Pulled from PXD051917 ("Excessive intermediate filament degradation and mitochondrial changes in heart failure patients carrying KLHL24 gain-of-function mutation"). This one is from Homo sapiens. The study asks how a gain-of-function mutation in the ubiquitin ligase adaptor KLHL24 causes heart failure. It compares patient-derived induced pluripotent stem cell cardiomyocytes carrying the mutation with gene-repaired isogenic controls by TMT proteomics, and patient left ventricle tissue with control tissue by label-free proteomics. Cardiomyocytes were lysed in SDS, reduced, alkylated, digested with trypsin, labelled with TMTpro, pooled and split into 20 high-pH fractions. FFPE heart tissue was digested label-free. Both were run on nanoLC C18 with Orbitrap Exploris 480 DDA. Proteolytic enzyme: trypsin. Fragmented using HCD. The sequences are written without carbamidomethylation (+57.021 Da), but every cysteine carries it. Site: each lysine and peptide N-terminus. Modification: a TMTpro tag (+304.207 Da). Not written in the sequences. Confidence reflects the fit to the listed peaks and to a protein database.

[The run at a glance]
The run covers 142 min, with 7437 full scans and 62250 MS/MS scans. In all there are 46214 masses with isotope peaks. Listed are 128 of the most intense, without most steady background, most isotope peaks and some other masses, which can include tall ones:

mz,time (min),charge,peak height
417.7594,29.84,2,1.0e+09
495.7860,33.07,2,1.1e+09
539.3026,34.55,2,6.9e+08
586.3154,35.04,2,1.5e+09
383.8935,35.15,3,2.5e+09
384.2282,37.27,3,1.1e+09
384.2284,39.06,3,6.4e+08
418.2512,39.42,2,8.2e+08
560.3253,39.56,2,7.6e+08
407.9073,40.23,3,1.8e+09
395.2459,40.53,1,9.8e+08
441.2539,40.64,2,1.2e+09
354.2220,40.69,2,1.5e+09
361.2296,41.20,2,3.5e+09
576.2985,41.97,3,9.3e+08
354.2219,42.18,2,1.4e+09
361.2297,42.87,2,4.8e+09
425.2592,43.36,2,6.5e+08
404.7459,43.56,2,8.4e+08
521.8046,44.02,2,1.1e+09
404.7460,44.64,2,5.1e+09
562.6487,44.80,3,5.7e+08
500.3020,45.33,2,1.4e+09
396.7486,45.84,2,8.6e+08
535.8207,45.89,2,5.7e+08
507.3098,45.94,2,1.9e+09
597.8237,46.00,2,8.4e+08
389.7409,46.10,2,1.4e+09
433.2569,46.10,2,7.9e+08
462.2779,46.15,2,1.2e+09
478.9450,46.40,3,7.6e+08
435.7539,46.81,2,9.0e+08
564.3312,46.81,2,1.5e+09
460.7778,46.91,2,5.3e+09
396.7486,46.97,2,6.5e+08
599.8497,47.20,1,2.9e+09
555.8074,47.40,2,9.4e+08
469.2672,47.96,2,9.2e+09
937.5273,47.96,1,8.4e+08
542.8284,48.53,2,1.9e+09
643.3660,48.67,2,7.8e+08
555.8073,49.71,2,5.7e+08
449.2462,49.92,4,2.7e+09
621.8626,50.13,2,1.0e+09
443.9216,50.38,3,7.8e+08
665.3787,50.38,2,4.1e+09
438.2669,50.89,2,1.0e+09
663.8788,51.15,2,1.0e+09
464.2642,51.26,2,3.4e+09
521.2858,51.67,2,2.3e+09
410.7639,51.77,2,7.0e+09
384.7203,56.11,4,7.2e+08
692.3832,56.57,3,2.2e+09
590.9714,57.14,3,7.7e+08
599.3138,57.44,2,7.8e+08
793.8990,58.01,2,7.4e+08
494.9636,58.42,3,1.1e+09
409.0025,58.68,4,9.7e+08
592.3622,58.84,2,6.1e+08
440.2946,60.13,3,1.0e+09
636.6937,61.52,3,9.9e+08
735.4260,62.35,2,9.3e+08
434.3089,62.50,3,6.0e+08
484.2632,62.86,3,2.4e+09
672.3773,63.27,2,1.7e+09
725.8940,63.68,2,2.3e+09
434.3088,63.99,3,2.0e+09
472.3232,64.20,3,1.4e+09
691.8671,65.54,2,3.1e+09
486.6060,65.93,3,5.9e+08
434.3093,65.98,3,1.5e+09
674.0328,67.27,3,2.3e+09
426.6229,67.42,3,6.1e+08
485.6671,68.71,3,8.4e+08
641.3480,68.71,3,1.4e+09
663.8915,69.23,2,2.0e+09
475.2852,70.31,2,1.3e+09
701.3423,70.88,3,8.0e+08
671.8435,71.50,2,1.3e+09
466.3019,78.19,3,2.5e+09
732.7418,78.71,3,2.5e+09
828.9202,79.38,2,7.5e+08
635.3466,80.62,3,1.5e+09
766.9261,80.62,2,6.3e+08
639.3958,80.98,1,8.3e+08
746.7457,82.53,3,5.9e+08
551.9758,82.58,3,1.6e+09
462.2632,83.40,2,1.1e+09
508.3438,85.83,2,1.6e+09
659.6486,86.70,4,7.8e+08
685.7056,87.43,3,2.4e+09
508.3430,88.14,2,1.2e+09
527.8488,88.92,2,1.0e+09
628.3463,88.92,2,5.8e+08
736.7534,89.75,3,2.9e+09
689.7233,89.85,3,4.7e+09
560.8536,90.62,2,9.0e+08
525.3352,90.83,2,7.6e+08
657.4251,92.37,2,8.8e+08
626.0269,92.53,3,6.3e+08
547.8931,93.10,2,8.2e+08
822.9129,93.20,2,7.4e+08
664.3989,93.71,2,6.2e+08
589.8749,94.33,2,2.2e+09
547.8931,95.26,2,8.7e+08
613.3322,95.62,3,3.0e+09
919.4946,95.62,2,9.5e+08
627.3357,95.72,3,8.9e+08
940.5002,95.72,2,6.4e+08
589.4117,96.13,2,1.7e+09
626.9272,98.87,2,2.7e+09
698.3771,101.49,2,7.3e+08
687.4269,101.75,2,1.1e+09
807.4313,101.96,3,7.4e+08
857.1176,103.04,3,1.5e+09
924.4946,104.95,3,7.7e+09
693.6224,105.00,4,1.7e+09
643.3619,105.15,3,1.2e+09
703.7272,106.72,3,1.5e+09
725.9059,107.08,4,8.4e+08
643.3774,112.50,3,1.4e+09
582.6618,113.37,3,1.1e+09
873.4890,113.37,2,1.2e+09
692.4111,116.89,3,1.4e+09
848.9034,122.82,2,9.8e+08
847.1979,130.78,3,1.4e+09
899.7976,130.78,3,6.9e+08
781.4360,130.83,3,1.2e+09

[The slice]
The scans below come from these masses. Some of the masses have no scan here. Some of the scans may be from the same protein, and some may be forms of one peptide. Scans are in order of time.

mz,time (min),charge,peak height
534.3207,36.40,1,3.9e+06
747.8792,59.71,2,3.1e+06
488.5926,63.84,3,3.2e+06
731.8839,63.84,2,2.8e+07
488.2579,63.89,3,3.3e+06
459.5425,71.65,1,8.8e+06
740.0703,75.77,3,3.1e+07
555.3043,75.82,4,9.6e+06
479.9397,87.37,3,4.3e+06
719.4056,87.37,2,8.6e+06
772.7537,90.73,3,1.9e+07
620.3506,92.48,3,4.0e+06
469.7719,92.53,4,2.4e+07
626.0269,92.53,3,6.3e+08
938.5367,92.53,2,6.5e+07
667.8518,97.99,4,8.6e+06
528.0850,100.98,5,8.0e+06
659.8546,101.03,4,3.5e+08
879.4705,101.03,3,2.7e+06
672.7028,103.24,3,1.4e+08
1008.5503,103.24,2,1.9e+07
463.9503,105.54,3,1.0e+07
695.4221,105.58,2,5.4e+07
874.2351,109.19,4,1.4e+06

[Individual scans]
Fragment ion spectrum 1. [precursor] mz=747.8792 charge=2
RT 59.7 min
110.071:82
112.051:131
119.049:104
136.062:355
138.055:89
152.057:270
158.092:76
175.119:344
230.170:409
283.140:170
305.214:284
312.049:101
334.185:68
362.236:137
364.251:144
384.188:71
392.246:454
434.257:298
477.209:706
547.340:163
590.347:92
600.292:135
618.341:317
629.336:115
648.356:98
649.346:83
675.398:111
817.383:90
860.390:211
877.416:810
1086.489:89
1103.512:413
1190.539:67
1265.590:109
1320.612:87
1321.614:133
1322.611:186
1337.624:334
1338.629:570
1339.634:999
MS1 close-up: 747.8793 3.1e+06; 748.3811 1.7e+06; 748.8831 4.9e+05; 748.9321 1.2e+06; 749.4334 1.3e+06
Assigned peaks:
ion	m/z
y1+	175.119
y7+	877.416
y9+	1103.512
b1+	392.246
b3+	618.341
y1-NH3+	158.092
y3-NH3+	477.209
y7-NH3+	860.390
y9-NH3+	1086.489
a1+	364.251
a3+	590.347
PGQ internal	283.140
PGQT internal	384.188
intact tag	305.214
Best match: SPEPGQTW(+31.99)TR
Assignment confidence: about even
From: Neuroblast differentiation-associated protein AHNAK (AHNAK, Q09666), if the peptide is right

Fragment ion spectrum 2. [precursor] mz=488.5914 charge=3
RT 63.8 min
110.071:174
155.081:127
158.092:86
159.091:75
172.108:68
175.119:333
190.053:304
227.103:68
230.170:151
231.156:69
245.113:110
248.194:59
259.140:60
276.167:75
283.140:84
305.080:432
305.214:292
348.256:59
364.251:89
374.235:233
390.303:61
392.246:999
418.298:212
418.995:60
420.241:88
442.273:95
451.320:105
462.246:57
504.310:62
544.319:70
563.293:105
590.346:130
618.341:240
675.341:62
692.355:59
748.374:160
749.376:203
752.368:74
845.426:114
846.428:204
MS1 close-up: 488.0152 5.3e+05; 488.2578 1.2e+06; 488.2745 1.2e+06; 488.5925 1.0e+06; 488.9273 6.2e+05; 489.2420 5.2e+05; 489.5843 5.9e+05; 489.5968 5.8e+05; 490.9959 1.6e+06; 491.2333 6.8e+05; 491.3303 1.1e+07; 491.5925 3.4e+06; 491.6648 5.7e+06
Assigned peaks:
ion	m/z
y1+	175.119
y2+	276.167
y3+	462.246
y4+	563.293
y6+	748.374
y7+	845.426
b1+	392.246
b3+	618.341
y1-NH3+	158.092
y2-NH3+	259.140
a1+	364.251
a3+	590.346
PG internal	155.081
PE internal	227.103
PGQ internal	283.140
immonium W	159.091
intact tag	305.214
y6+ M+1	749.376
y7+ M+1	846.428
Best match: SPEPGQTWTR as its M+1 isotope
Assignment confidence: almost certain
From: Neuroblast differentiation-associated protein AHNAK (AHNAK, Q09666)

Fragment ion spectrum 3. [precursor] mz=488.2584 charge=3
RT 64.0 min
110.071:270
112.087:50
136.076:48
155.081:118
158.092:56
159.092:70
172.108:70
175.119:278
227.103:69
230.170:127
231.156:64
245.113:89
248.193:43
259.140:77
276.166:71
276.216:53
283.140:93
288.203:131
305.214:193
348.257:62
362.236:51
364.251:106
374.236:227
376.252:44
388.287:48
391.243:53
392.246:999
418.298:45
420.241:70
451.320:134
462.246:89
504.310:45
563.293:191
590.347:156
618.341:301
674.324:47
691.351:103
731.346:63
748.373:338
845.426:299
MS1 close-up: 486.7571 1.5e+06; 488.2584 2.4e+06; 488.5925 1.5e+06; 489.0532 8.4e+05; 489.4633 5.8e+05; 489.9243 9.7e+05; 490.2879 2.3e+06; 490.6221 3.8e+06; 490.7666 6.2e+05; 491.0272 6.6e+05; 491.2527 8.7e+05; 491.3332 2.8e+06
Assigned peaks:
ion	m/z
y1+	175.119
y2+	276.166
y3+	462.246
y4+	563.293
y5+	691.351
y6+	748.373
y7+	845.426
b1+	392.246
b3+	618.341
y1-NH3+	158.092
y2-NH3+	259.140
y5-NH3+	674.324
y6-NH3+	731.346
a1+	364.251
a3+	590.347
PG internal	155.081
PE internal	227.103
PGQ internal	283.140
immonium R-NH3	112.087
immonium W	159.092
intact tag	305.214
Best match: SPEPGQTWTR
Assignment confidence: almost certain
From: Neuroblast differentiation-associated protein AHNAK (AHNAK, Q09666)

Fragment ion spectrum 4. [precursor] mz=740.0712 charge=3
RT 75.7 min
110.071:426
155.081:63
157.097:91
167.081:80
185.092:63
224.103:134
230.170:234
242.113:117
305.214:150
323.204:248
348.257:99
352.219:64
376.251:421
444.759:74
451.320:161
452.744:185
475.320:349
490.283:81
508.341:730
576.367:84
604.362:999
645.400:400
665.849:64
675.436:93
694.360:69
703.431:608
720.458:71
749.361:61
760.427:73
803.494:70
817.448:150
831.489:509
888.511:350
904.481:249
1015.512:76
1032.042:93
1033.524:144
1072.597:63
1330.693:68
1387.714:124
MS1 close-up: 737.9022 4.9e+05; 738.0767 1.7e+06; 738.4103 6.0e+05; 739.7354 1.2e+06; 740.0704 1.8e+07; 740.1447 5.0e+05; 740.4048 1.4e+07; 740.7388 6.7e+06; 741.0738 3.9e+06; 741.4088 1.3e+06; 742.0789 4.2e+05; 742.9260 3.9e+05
Assigned peaks:
ion	m/z
y1+	451.320
y2+	508.341
y3+	645.400
y3++	323.204
y4+	760.427
y5+	817.448
y6+	904.481
y6++	452.744
y7+	1033.524
y10+	1330.693
y10++	665.849
y11+	1387.714
y11++	694.360
b1+	376.251
b2+	475.320
b3+	604.362
b4+	703.431
b5+	831.489
b6+	888.511
b8+	1072.597
y7-H2O+	1015.512
a1+	348.257
a3+	576.367
a4+	675.436
a5+	803.494
GP internal	155.081
PS-CO internal	157.097
PS-H2O internal	167.081
PS internal	185.092
GPS-H2O internal	224.103
GPS internal	242.113
immonium H	110.071
intact tag	305.214
Best match: AVEVQGPSLESGDHGK
Assignment confidence: almost certain
From: Neuroblast differentiation-associated protein AHNAK (AHNAK, Q09666)

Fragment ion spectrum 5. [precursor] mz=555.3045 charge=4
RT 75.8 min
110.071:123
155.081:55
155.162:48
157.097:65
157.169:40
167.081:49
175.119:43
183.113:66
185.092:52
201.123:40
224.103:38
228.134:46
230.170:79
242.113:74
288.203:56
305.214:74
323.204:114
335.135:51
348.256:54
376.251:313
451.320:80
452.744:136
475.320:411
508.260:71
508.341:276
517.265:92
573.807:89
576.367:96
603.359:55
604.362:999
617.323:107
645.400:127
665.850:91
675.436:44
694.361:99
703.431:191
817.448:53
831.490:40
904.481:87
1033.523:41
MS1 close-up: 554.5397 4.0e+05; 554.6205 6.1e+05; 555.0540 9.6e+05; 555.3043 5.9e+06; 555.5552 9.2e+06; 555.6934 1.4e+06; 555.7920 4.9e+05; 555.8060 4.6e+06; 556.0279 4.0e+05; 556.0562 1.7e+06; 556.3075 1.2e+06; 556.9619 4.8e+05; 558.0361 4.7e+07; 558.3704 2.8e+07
The same neutral mass as scan 4, in a different charge state and at about the same time. Shared peaks include that scan's y3+, y3++, y5+, y6+, y6++, y7+, y10++ and y11++.
Assigned peaks:
ion	m/z
y1+	451.320
y2+	508.341
y3+	645.400
y3++	323.204
y5+	817.448
y6+	904.481
y6++	452.744
y7+	1033.523
y7++	517.265
y8++	573.807
y9++	617.323
y10++	665.850
y11++	694.361
b1+	376.251
b2+	475.320
b3+	604.362
b4+	703.431
b5+	831.490
y7-H2O++	508.260
a1+	348.256
a3+	576.367
a4+	675.436
GP internal	155.081
PS-CO internal	157.097
PS-H2O internal	167.081
SL-H2O internal	183.113
PS internal	185.092
SL internal	201.123
GPS-H2O internal	224.103
VQ internal	228.134
GPS internal	242.113
immonium H	110.071
intact tag	305.214
Best match: AVEVQGPSLESGDHGK
Assignment confidence: almost certain
From: Neuroblast differentiation-associated protein AHNAK (AHNAK, Q09666)

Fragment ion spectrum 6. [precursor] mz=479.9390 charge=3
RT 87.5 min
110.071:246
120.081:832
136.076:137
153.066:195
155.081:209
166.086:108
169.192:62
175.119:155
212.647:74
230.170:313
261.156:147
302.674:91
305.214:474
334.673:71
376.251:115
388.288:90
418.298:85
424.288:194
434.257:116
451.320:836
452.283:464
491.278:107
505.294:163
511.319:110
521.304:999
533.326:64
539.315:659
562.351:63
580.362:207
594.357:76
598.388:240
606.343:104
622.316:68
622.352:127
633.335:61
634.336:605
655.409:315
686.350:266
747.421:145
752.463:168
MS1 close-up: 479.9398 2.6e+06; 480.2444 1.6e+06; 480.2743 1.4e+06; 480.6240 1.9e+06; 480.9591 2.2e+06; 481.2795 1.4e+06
Assigned peaks:
ion	m/z
y1+	451.320
y2+	598.388
y3+	655.409
y4+	752.463
b1+	452.283
b2+	539.315
b3+	686.350
b2-H2O+	521.304
b3-CH4SO+	622.352
a1+	424.288
a2+	511.319
PG internal	155.081
immonium F	120.081
intact tag	305.214
Best match: FSM(+15.99)PGFK
Assignment confidence: almost certain
From: Neuroblast differentiation-associated protein AHNAK (AHNAK, Q09666)

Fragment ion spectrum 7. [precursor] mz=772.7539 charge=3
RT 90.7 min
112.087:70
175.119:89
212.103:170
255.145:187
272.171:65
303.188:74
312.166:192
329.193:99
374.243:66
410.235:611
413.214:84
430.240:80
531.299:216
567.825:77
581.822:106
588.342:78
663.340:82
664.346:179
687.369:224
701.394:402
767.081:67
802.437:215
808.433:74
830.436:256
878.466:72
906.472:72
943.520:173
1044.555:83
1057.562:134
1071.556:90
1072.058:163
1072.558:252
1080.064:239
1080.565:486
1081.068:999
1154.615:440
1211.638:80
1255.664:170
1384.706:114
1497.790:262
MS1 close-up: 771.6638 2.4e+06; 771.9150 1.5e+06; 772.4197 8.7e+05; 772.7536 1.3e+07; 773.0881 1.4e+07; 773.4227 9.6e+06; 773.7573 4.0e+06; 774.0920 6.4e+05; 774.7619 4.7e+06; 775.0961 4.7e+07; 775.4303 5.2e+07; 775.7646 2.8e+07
Assigned peaks:
ion	m/z
y1+	175.119
y2+	272.171
y3+	329.193
y4+	430.240
y7+	701.394
y8+	830.436
y9+	943.520
y10+	1057.562
y11+	1154.615
y12+	1255.664
y13+	1384.706
y14+	1497.790
b3++	303.188
b5++	410.235
b7++	531.299
b8++	581.822
b10++	687.369
b12++	808.433
y2-NH3+	255.145
y3-NH3+	312.166
y4-NH3+	413.214
b3-NH3+	588.342
b5-NH3+	802.437
b7-NH3+	1044.555
b14-H2O++	878.466
parent-NH3+++	767.081
PN internal	212.103
immonium R-NH3	112.087
Best match: GSRVDIETPNLEGTLTGPR
Assignment confidence: almost certain
From: Neuroblast differentiation-associated protein AHNAK (AHNAK, Q09666)

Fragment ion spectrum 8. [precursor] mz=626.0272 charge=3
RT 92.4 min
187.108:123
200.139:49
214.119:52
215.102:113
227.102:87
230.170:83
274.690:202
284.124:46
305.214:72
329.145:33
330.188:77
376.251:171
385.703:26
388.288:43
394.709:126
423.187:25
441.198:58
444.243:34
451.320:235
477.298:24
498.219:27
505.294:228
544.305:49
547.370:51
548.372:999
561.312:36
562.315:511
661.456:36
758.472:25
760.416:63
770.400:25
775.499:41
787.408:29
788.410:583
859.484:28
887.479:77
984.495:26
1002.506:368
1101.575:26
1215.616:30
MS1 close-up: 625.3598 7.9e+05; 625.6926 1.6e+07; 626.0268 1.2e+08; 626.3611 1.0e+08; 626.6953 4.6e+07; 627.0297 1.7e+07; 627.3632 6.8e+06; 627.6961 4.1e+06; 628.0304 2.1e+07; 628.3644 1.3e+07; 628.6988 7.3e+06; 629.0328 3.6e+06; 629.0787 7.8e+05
Assigned peaks:
ion	m/z
y1+	451.320
y2+	548.372
y2++	274.690
y3+	661.456
y4+	775.499
b1+	376.251
b2+	505.294
b3+	562.315
b5+	788.410
b6+	887.479
b7+	1002.506
b8+	1101.575
b9+	1215.616
y4-NH3+	758.472
b3-H2O+	544.305
b5-H2O+	770.400
b7-H2O+	984.495
a2+	477.298
a5+	760.416
a6+	859.484
VD-CO internal	187.108
VN internal	214.119
VD internal	215.102
PE internal	227.102
EGP internal	284.124
DVN internal	329.145
PEVD internal	441.198
intact tag	305.214
Best match: AEGPEVDVNLPK
Assignment confidence: almost certain
From: Neuroblast differentiation-associated protein AHNAK (AHNAK, Q09666)

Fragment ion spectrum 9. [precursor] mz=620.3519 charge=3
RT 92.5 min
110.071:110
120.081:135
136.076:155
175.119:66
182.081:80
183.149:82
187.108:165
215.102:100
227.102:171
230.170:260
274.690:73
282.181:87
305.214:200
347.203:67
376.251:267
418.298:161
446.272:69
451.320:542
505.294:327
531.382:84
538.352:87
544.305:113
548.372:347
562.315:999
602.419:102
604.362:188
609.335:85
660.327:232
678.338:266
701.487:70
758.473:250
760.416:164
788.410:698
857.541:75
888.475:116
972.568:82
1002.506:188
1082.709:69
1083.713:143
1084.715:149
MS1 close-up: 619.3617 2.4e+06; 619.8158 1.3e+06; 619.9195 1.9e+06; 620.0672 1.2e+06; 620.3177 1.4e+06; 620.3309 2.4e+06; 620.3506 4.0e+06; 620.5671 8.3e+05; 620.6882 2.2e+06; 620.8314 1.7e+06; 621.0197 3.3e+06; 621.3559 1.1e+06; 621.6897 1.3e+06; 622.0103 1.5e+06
Against scan 8, the neutral mass is about 17.03 Da lighter. Recurring here: that scan's b1+, b2+, b3+, b5+, b7+, y1+, y2+ and y2++. Moved by the same mass: that scan's y4+ to 758.473.
Assigned peaks:
ion	m/z
y1+	451.320
y2+	548.372
y2++	274.690
y4+	758.473
y5+	857.541
y6+	972.568
b1+	376.251
b2+	505.294
b3+	562.315
b5+	788.410
b7+	1002.506
b3-H2O+	544.305
a5+	760.416
VD-CO internal	187.108
VD internal	215.102
PE internal	227.102
intact tag	305.214
Best match: AEGPEVDVN(-17.03)LPK
Assignment confidence: more likely than not
From: Neuroblast differentiation-associated protein AHNAK (AHNAK, Q09666), if the peptide is right

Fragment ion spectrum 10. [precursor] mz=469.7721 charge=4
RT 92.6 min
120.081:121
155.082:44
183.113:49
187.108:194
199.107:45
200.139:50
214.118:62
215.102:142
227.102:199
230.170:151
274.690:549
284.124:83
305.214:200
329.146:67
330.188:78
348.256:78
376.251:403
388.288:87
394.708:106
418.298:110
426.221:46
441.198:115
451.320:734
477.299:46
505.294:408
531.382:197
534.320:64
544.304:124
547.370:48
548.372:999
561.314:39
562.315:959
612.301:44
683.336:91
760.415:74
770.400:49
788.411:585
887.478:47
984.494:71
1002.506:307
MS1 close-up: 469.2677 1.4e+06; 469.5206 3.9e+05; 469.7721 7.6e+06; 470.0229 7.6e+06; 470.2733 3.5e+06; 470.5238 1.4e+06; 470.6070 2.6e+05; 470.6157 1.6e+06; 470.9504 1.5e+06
Same neutral mass as scan 8, in a different charge state and at about the same time. Shared peaks include scan 8's b2+, b3+, b5+, b6+, b7+, y1+, y2+ and y2++.
Assigned peaks:
ion	m/z
y1+	451.320
y2+	548.372
y2++	274.690
b1+	376.251
b2+	505.294
b3+	562.315
b5+	788.411
b6+	887.478
b7+	1002.506
b3-H2O+	544.304
b5-H2O+	770.400
b7-H2O+	984.494
a1+	348.256
a2+	477.299
a3+	534.320
a5+	760.415
GP internal	155.082
VD-CO internal	187.108
PE-CO internal	199.107
VN internal	214.118
VD internal	215.102
PE internal	227.102
EGP internal	284.124
DVN internal	329.146
PEVD internal	441.198
intact tag	305.214
Best match: AEGPEVDVNLPK
Assignment confidence: almost certain
From: Neuroblast differentiation-associated protein AHNAK (AHNAK, Q09666)

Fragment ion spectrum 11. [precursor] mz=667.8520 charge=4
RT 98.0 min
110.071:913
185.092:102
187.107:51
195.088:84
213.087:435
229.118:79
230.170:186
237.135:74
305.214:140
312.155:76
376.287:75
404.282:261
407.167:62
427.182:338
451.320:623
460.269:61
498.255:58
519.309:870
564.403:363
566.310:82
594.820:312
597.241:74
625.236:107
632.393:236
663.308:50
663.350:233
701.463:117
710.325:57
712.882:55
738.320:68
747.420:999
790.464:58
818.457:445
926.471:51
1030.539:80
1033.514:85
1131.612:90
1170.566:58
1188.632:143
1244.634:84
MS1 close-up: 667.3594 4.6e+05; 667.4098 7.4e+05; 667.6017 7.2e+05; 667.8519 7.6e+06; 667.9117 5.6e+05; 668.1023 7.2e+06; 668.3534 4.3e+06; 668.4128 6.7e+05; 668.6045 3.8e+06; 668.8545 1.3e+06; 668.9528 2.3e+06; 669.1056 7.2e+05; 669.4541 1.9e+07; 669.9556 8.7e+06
Assigned peaks:
ion	m/z
y1+	451.320
y2+	564.403
y3+	701.463
y4++	460.269
y6+	1131.612
y6++	566.310
y7+	1188.632
y7++	594.820
y8++	663.350
y9++	712.882
b1+	404.282
b2+	519.309
b3+	632.393
b4+	747.420
b5+	818.457
b7+	1030.539
b9+	1244.634
a1+	376.287
a5+	790.464
PD-CO internal	185.092
HG internal	195.088
PD internal	213.087
DI internal	229.118
VH internal	237.135
PDV internal	312.155
HGPD internal	407.167
PDVD internal	427.182
PDVDVH internal	663.308
immonium H	110.071
intact tag	305.214
Best match: VDIDAPDVDVHGPDW(+31.99)HLK
Assignment confidence: highly likely
From: Neuroblast differentiation-associated protein AHNAK (AHNAK, Q09666)

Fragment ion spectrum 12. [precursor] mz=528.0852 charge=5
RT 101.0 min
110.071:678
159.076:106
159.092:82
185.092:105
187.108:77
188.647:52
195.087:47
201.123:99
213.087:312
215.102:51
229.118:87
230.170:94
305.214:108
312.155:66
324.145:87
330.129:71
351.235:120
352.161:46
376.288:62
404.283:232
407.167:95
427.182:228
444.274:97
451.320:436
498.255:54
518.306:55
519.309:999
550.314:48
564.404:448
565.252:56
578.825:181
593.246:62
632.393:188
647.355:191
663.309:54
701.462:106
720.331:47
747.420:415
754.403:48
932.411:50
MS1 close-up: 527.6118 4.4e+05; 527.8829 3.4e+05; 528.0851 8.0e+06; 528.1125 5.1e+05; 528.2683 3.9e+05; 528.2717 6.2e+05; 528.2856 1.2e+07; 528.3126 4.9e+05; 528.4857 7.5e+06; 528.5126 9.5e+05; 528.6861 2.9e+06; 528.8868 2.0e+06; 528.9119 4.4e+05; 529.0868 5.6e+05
Against scan 11, this peptide measures about 31.99 Da lighter. Recurring here: that scan's b1+, b2+, b3+, b4+, y1+, y2+ and y3+. Shifted by that mass, divided by the ion's charge: scan 11's y4++ to 444.274, y6++ to 550.314, y7++ to 578.825, y8++ to 647.355.
Assigned peaks:
ion	m/z
y1+	451.320
y2+	564.404
y3+	701.462
y3++	351.235
y4++	444.274
y6++	550.314
y7++	578.825
y8++	647.355
y10++	754.403
b1+	404.283
b2+	519.309
b3+	632.393
b4+	747.420
a1+	376.288
PD-CO internal	185.092
DV-CO internal	187.108
HG internal	195.087
DI-CO internal	201.123
PD internal	213.087
DV internal	215.102
DI internal	229.118
PDV internal	312.155
WH internal	324.145
DVD internal	330.129
DVH internal	352.161
HGPD internal	407.167
PDVD internal	427.182
PDVDVH internal	663.309
immonium H	110.071
immonium W	159.092
intact tag	305.214
Best match: VDIDAPDVDVHGPDWHLK
Assignment confidence: almost certain
From: Neuroblast differentiation-associated protein AHNAK (AHNAK, Q09666)

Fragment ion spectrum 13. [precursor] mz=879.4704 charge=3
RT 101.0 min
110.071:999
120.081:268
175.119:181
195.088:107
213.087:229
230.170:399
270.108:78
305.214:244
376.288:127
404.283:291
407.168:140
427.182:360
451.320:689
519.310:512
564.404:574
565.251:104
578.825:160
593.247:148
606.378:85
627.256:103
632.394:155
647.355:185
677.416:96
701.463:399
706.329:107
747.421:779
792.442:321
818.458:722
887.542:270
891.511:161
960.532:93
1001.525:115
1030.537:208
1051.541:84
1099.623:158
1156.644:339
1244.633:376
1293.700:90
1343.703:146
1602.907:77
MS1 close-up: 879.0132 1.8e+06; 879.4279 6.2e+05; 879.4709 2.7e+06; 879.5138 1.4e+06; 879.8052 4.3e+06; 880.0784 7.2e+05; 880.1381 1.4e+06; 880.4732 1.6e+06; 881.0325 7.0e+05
Same neutral mass as scan 12, at another charge and at about the same time. Recurring here: that scan's b2+, b3+, b4+, y1+, y2+, y3+, y7++ and y8++.
Assigned peaks:
ion	m/z
y1+	451.320
y2+	564.404
y3+	701.463
y4+	887.542
y6+	1099.623
y7+	1156.644
y7++	578.825
y8+	1293.700
y8++	647.355
b1+	404.283
b2+	519.310
b3+	632.394
b4+	747.421
b5+	818.458
b7+	1030.537
b9+	1244.633
b10+	1343.703
a1+	376.288
HG internal	195.088
PD internal	213.087
GPD internal	270.108
HGPD internal	407.168
PDVD internal	427.182
immonium H	110.071
intact tag	305.214
Best match: VDIDAPDVDVHGPDWHLK
Assignment confidence: almost certain
From: Neuroblast differentiation-associated protein AHNAK (AHNAK, Q09666)

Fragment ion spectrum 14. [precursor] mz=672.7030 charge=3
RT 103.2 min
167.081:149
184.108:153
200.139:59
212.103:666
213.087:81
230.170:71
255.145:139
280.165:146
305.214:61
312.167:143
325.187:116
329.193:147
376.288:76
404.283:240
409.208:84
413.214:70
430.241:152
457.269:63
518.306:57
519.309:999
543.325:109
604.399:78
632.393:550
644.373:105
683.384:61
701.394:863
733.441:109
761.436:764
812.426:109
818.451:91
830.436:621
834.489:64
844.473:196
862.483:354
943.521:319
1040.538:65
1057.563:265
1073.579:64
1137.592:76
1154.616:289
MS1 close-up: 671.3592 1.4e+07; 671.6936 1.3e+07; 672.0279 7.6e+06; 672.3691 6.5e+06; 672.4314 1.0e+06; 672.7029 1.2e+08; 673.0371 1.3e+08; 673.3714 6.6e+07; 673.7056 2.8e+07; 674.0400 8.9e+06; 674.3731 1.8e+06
Compared with scan 7, the neutral mass is about 300.15 Da lighter. Recurring here: scan 7's y3+, y4+, y7+, y8+, y9+, y10+ and y11+.
Assigned peaks:
ion	m/z
y3+	329.193
y4+	430.241
y5+	543.325
y6+	644.373
y7+	701.394
y8+	830.436
y9+	943.521
y10+	1057.563
y11+	1154.616
b1+	404.283
b2+	519.309
b3+	632.393
b4+	761.436
b5+	862.483
b7+	1073.579
y2-NH3+	255.145
y3-NH3+	312.167
y4-NH3+	413.214
y7-H2O+	683.384
y8-H2O+	812.426
y10-NH3+	1040.538
y11-NH3+	1137.592
b5-H2O+	844.473
a1+	376.288
a3+	604.399
a4+	733.441
a5+	834.489
PN-CO internal	184.108
PN internal	212.103
PNL internal	325.187
intact tag	305.214
Best match: VDIETPNLEGTLTGPR
Assignment confidence: almost certain
From: Neuroblast differentiation-associated protein AHNAK (AHNAK, Q09666)

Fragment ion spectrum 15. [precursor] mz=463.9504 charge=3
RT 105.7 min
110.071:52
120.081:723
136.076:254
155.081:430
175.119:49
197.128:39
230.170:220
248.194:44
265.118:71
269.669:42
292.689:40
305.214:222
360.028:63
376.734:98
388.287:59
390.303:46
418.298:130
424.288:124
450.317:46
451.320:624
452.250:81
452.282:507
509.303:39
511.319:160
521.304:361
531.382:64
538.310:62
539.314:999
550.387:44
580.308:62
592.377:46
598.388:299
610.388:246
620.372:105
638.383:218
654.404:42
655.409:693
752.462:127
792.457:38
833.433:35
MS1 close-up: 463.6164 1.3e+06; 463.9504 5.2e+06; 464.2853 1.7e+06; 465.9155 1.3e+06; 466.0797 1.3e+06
Assigned peaks:
ion	m/z
y1+	451.320
y2+	598.388
y3+	655.409
y4+	752.462
y4++	376.734
b1+	452.282
b2+	539.314
b3+	638.383
b5+	792.457
b2-H2O+	521.304
b3-H2O+	620.372
a1+	424.288
a2+	511.319
a3+	610.388
PG internal	155.081
VP internal	197.128
immonium F	120.081
intact tag	305.214
Best match: FSVPGFK
Assignment confidence: almost certain
From: Neuroblast differentiation-associated protein AHNAK (AHNAK, Q09666)

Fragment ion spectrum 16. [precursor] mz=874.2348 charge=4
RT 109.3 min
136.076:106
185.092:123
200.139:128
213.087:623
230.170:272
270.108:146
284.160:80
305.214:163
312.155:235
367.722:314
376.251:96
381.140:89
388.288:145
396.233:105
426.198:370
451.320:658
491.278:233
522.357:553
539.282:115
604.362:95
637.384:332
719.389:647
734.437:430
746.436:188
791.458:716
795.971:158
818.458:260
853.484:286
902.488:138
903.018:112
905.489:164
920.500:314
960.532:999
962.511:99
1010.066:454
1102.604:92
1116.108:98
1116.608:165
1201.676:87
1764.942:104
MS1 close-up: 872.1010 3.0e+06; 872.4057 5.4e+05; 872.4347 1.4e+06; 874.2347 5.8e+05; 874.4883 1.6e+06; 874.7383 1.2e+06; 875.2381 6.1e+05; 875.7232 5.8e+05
Assigned peaks:
ion	m/z
y1+	451.320
y3+	637.384
y4+	734.437
y4++	367.722
b1+	376.251
b2+	491.278
b5+	818.458
b6+	905.489
b7+	962.511
b9++	746.436
PDV internal	312.155
intact tag	305.214
Best match: ADVDISGPKIDVTAPDVSIEEPEGK
Assignment confidence: highly likely
From: Neuroblast differentiation-associated protein AHNAK (AHNAK, Q09666)

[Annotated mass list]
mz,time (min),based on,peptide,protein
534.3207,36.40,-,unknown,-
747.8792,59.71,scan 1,SPEPGQTW(+31.99)TR (only a guess),"AHNAK, if the peptide is right"
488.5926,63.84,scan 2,SPEPGQTWTR as its M+1 isotope,AHNAK
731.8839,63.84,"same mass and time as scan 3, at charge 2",SPEPGQTWTR,AHNAK
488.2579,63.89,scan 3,SPEPGQTWTR,AHNAK
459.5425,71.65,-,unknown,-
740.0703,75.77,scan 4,AVEVQGPSLESGDHGK,AHNAK
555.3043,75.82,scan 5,AVEVQGPSLESGDHGK,AHNAK
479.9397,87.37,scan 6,FSM(+15.99)PGFK,AHNAK
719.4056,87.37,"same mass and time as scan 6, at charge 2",FSM(+15.99)PGFK,AHNAK
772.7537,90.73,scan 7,GSRVDIETPNLEGTLTGPR,AHNAK
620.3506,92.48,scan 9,AEGPEVDVN(-17.03)LPK (uncertain),"AHNAK, if the peptide is right"
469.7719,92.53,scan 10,AEGPEVDVNLPK,AHNAK
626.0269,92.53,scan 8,AEGPEVDVNLPK,AHNAK
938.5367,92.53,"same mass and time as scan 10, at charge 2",AEGPEVDVNLPK,AHNAK
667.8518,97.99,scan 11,VDIDAPDVDVHGPDW(+31.99)HLK,AHNAK
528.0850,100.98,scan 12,VDIDAPDVDVHGPDWHLK,AHNAK
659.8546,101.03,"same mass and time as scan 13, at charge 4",VDIDAPDVDVHGPDWHLK,AHNAK
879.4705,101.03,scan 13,VDIDAPDVDVHGPDWHLK,AHNAK
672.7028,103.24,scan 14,VDIETPNLEGTLTGPR,AHNAK
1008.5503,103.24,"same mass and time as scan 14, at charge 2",VDIETPNLEGTLTGPR,AHNAK
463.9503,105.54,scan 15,FSVPGFK,AHNAK
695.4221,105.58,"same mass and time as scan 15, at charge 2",FSVPGFK,AHNAK
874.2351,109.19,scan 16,ADVDISGPKIDVTAPDVSIEEPEGK,AHNAK

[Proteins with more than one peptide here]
- Scans 2, 3, 4, 5, 6, 7, 8, 10, 11, 12, 13, 14, 15 and 16: 9 peptides of Neuroblast differentiation-associated protein AHNAK (AHNAK, Q09666). These scans cover residues 93-102, 288-303, 538-556, 731-748, 757-800 and 885-891 of its 5890 residues. Scans 1 and 9 may belong here too.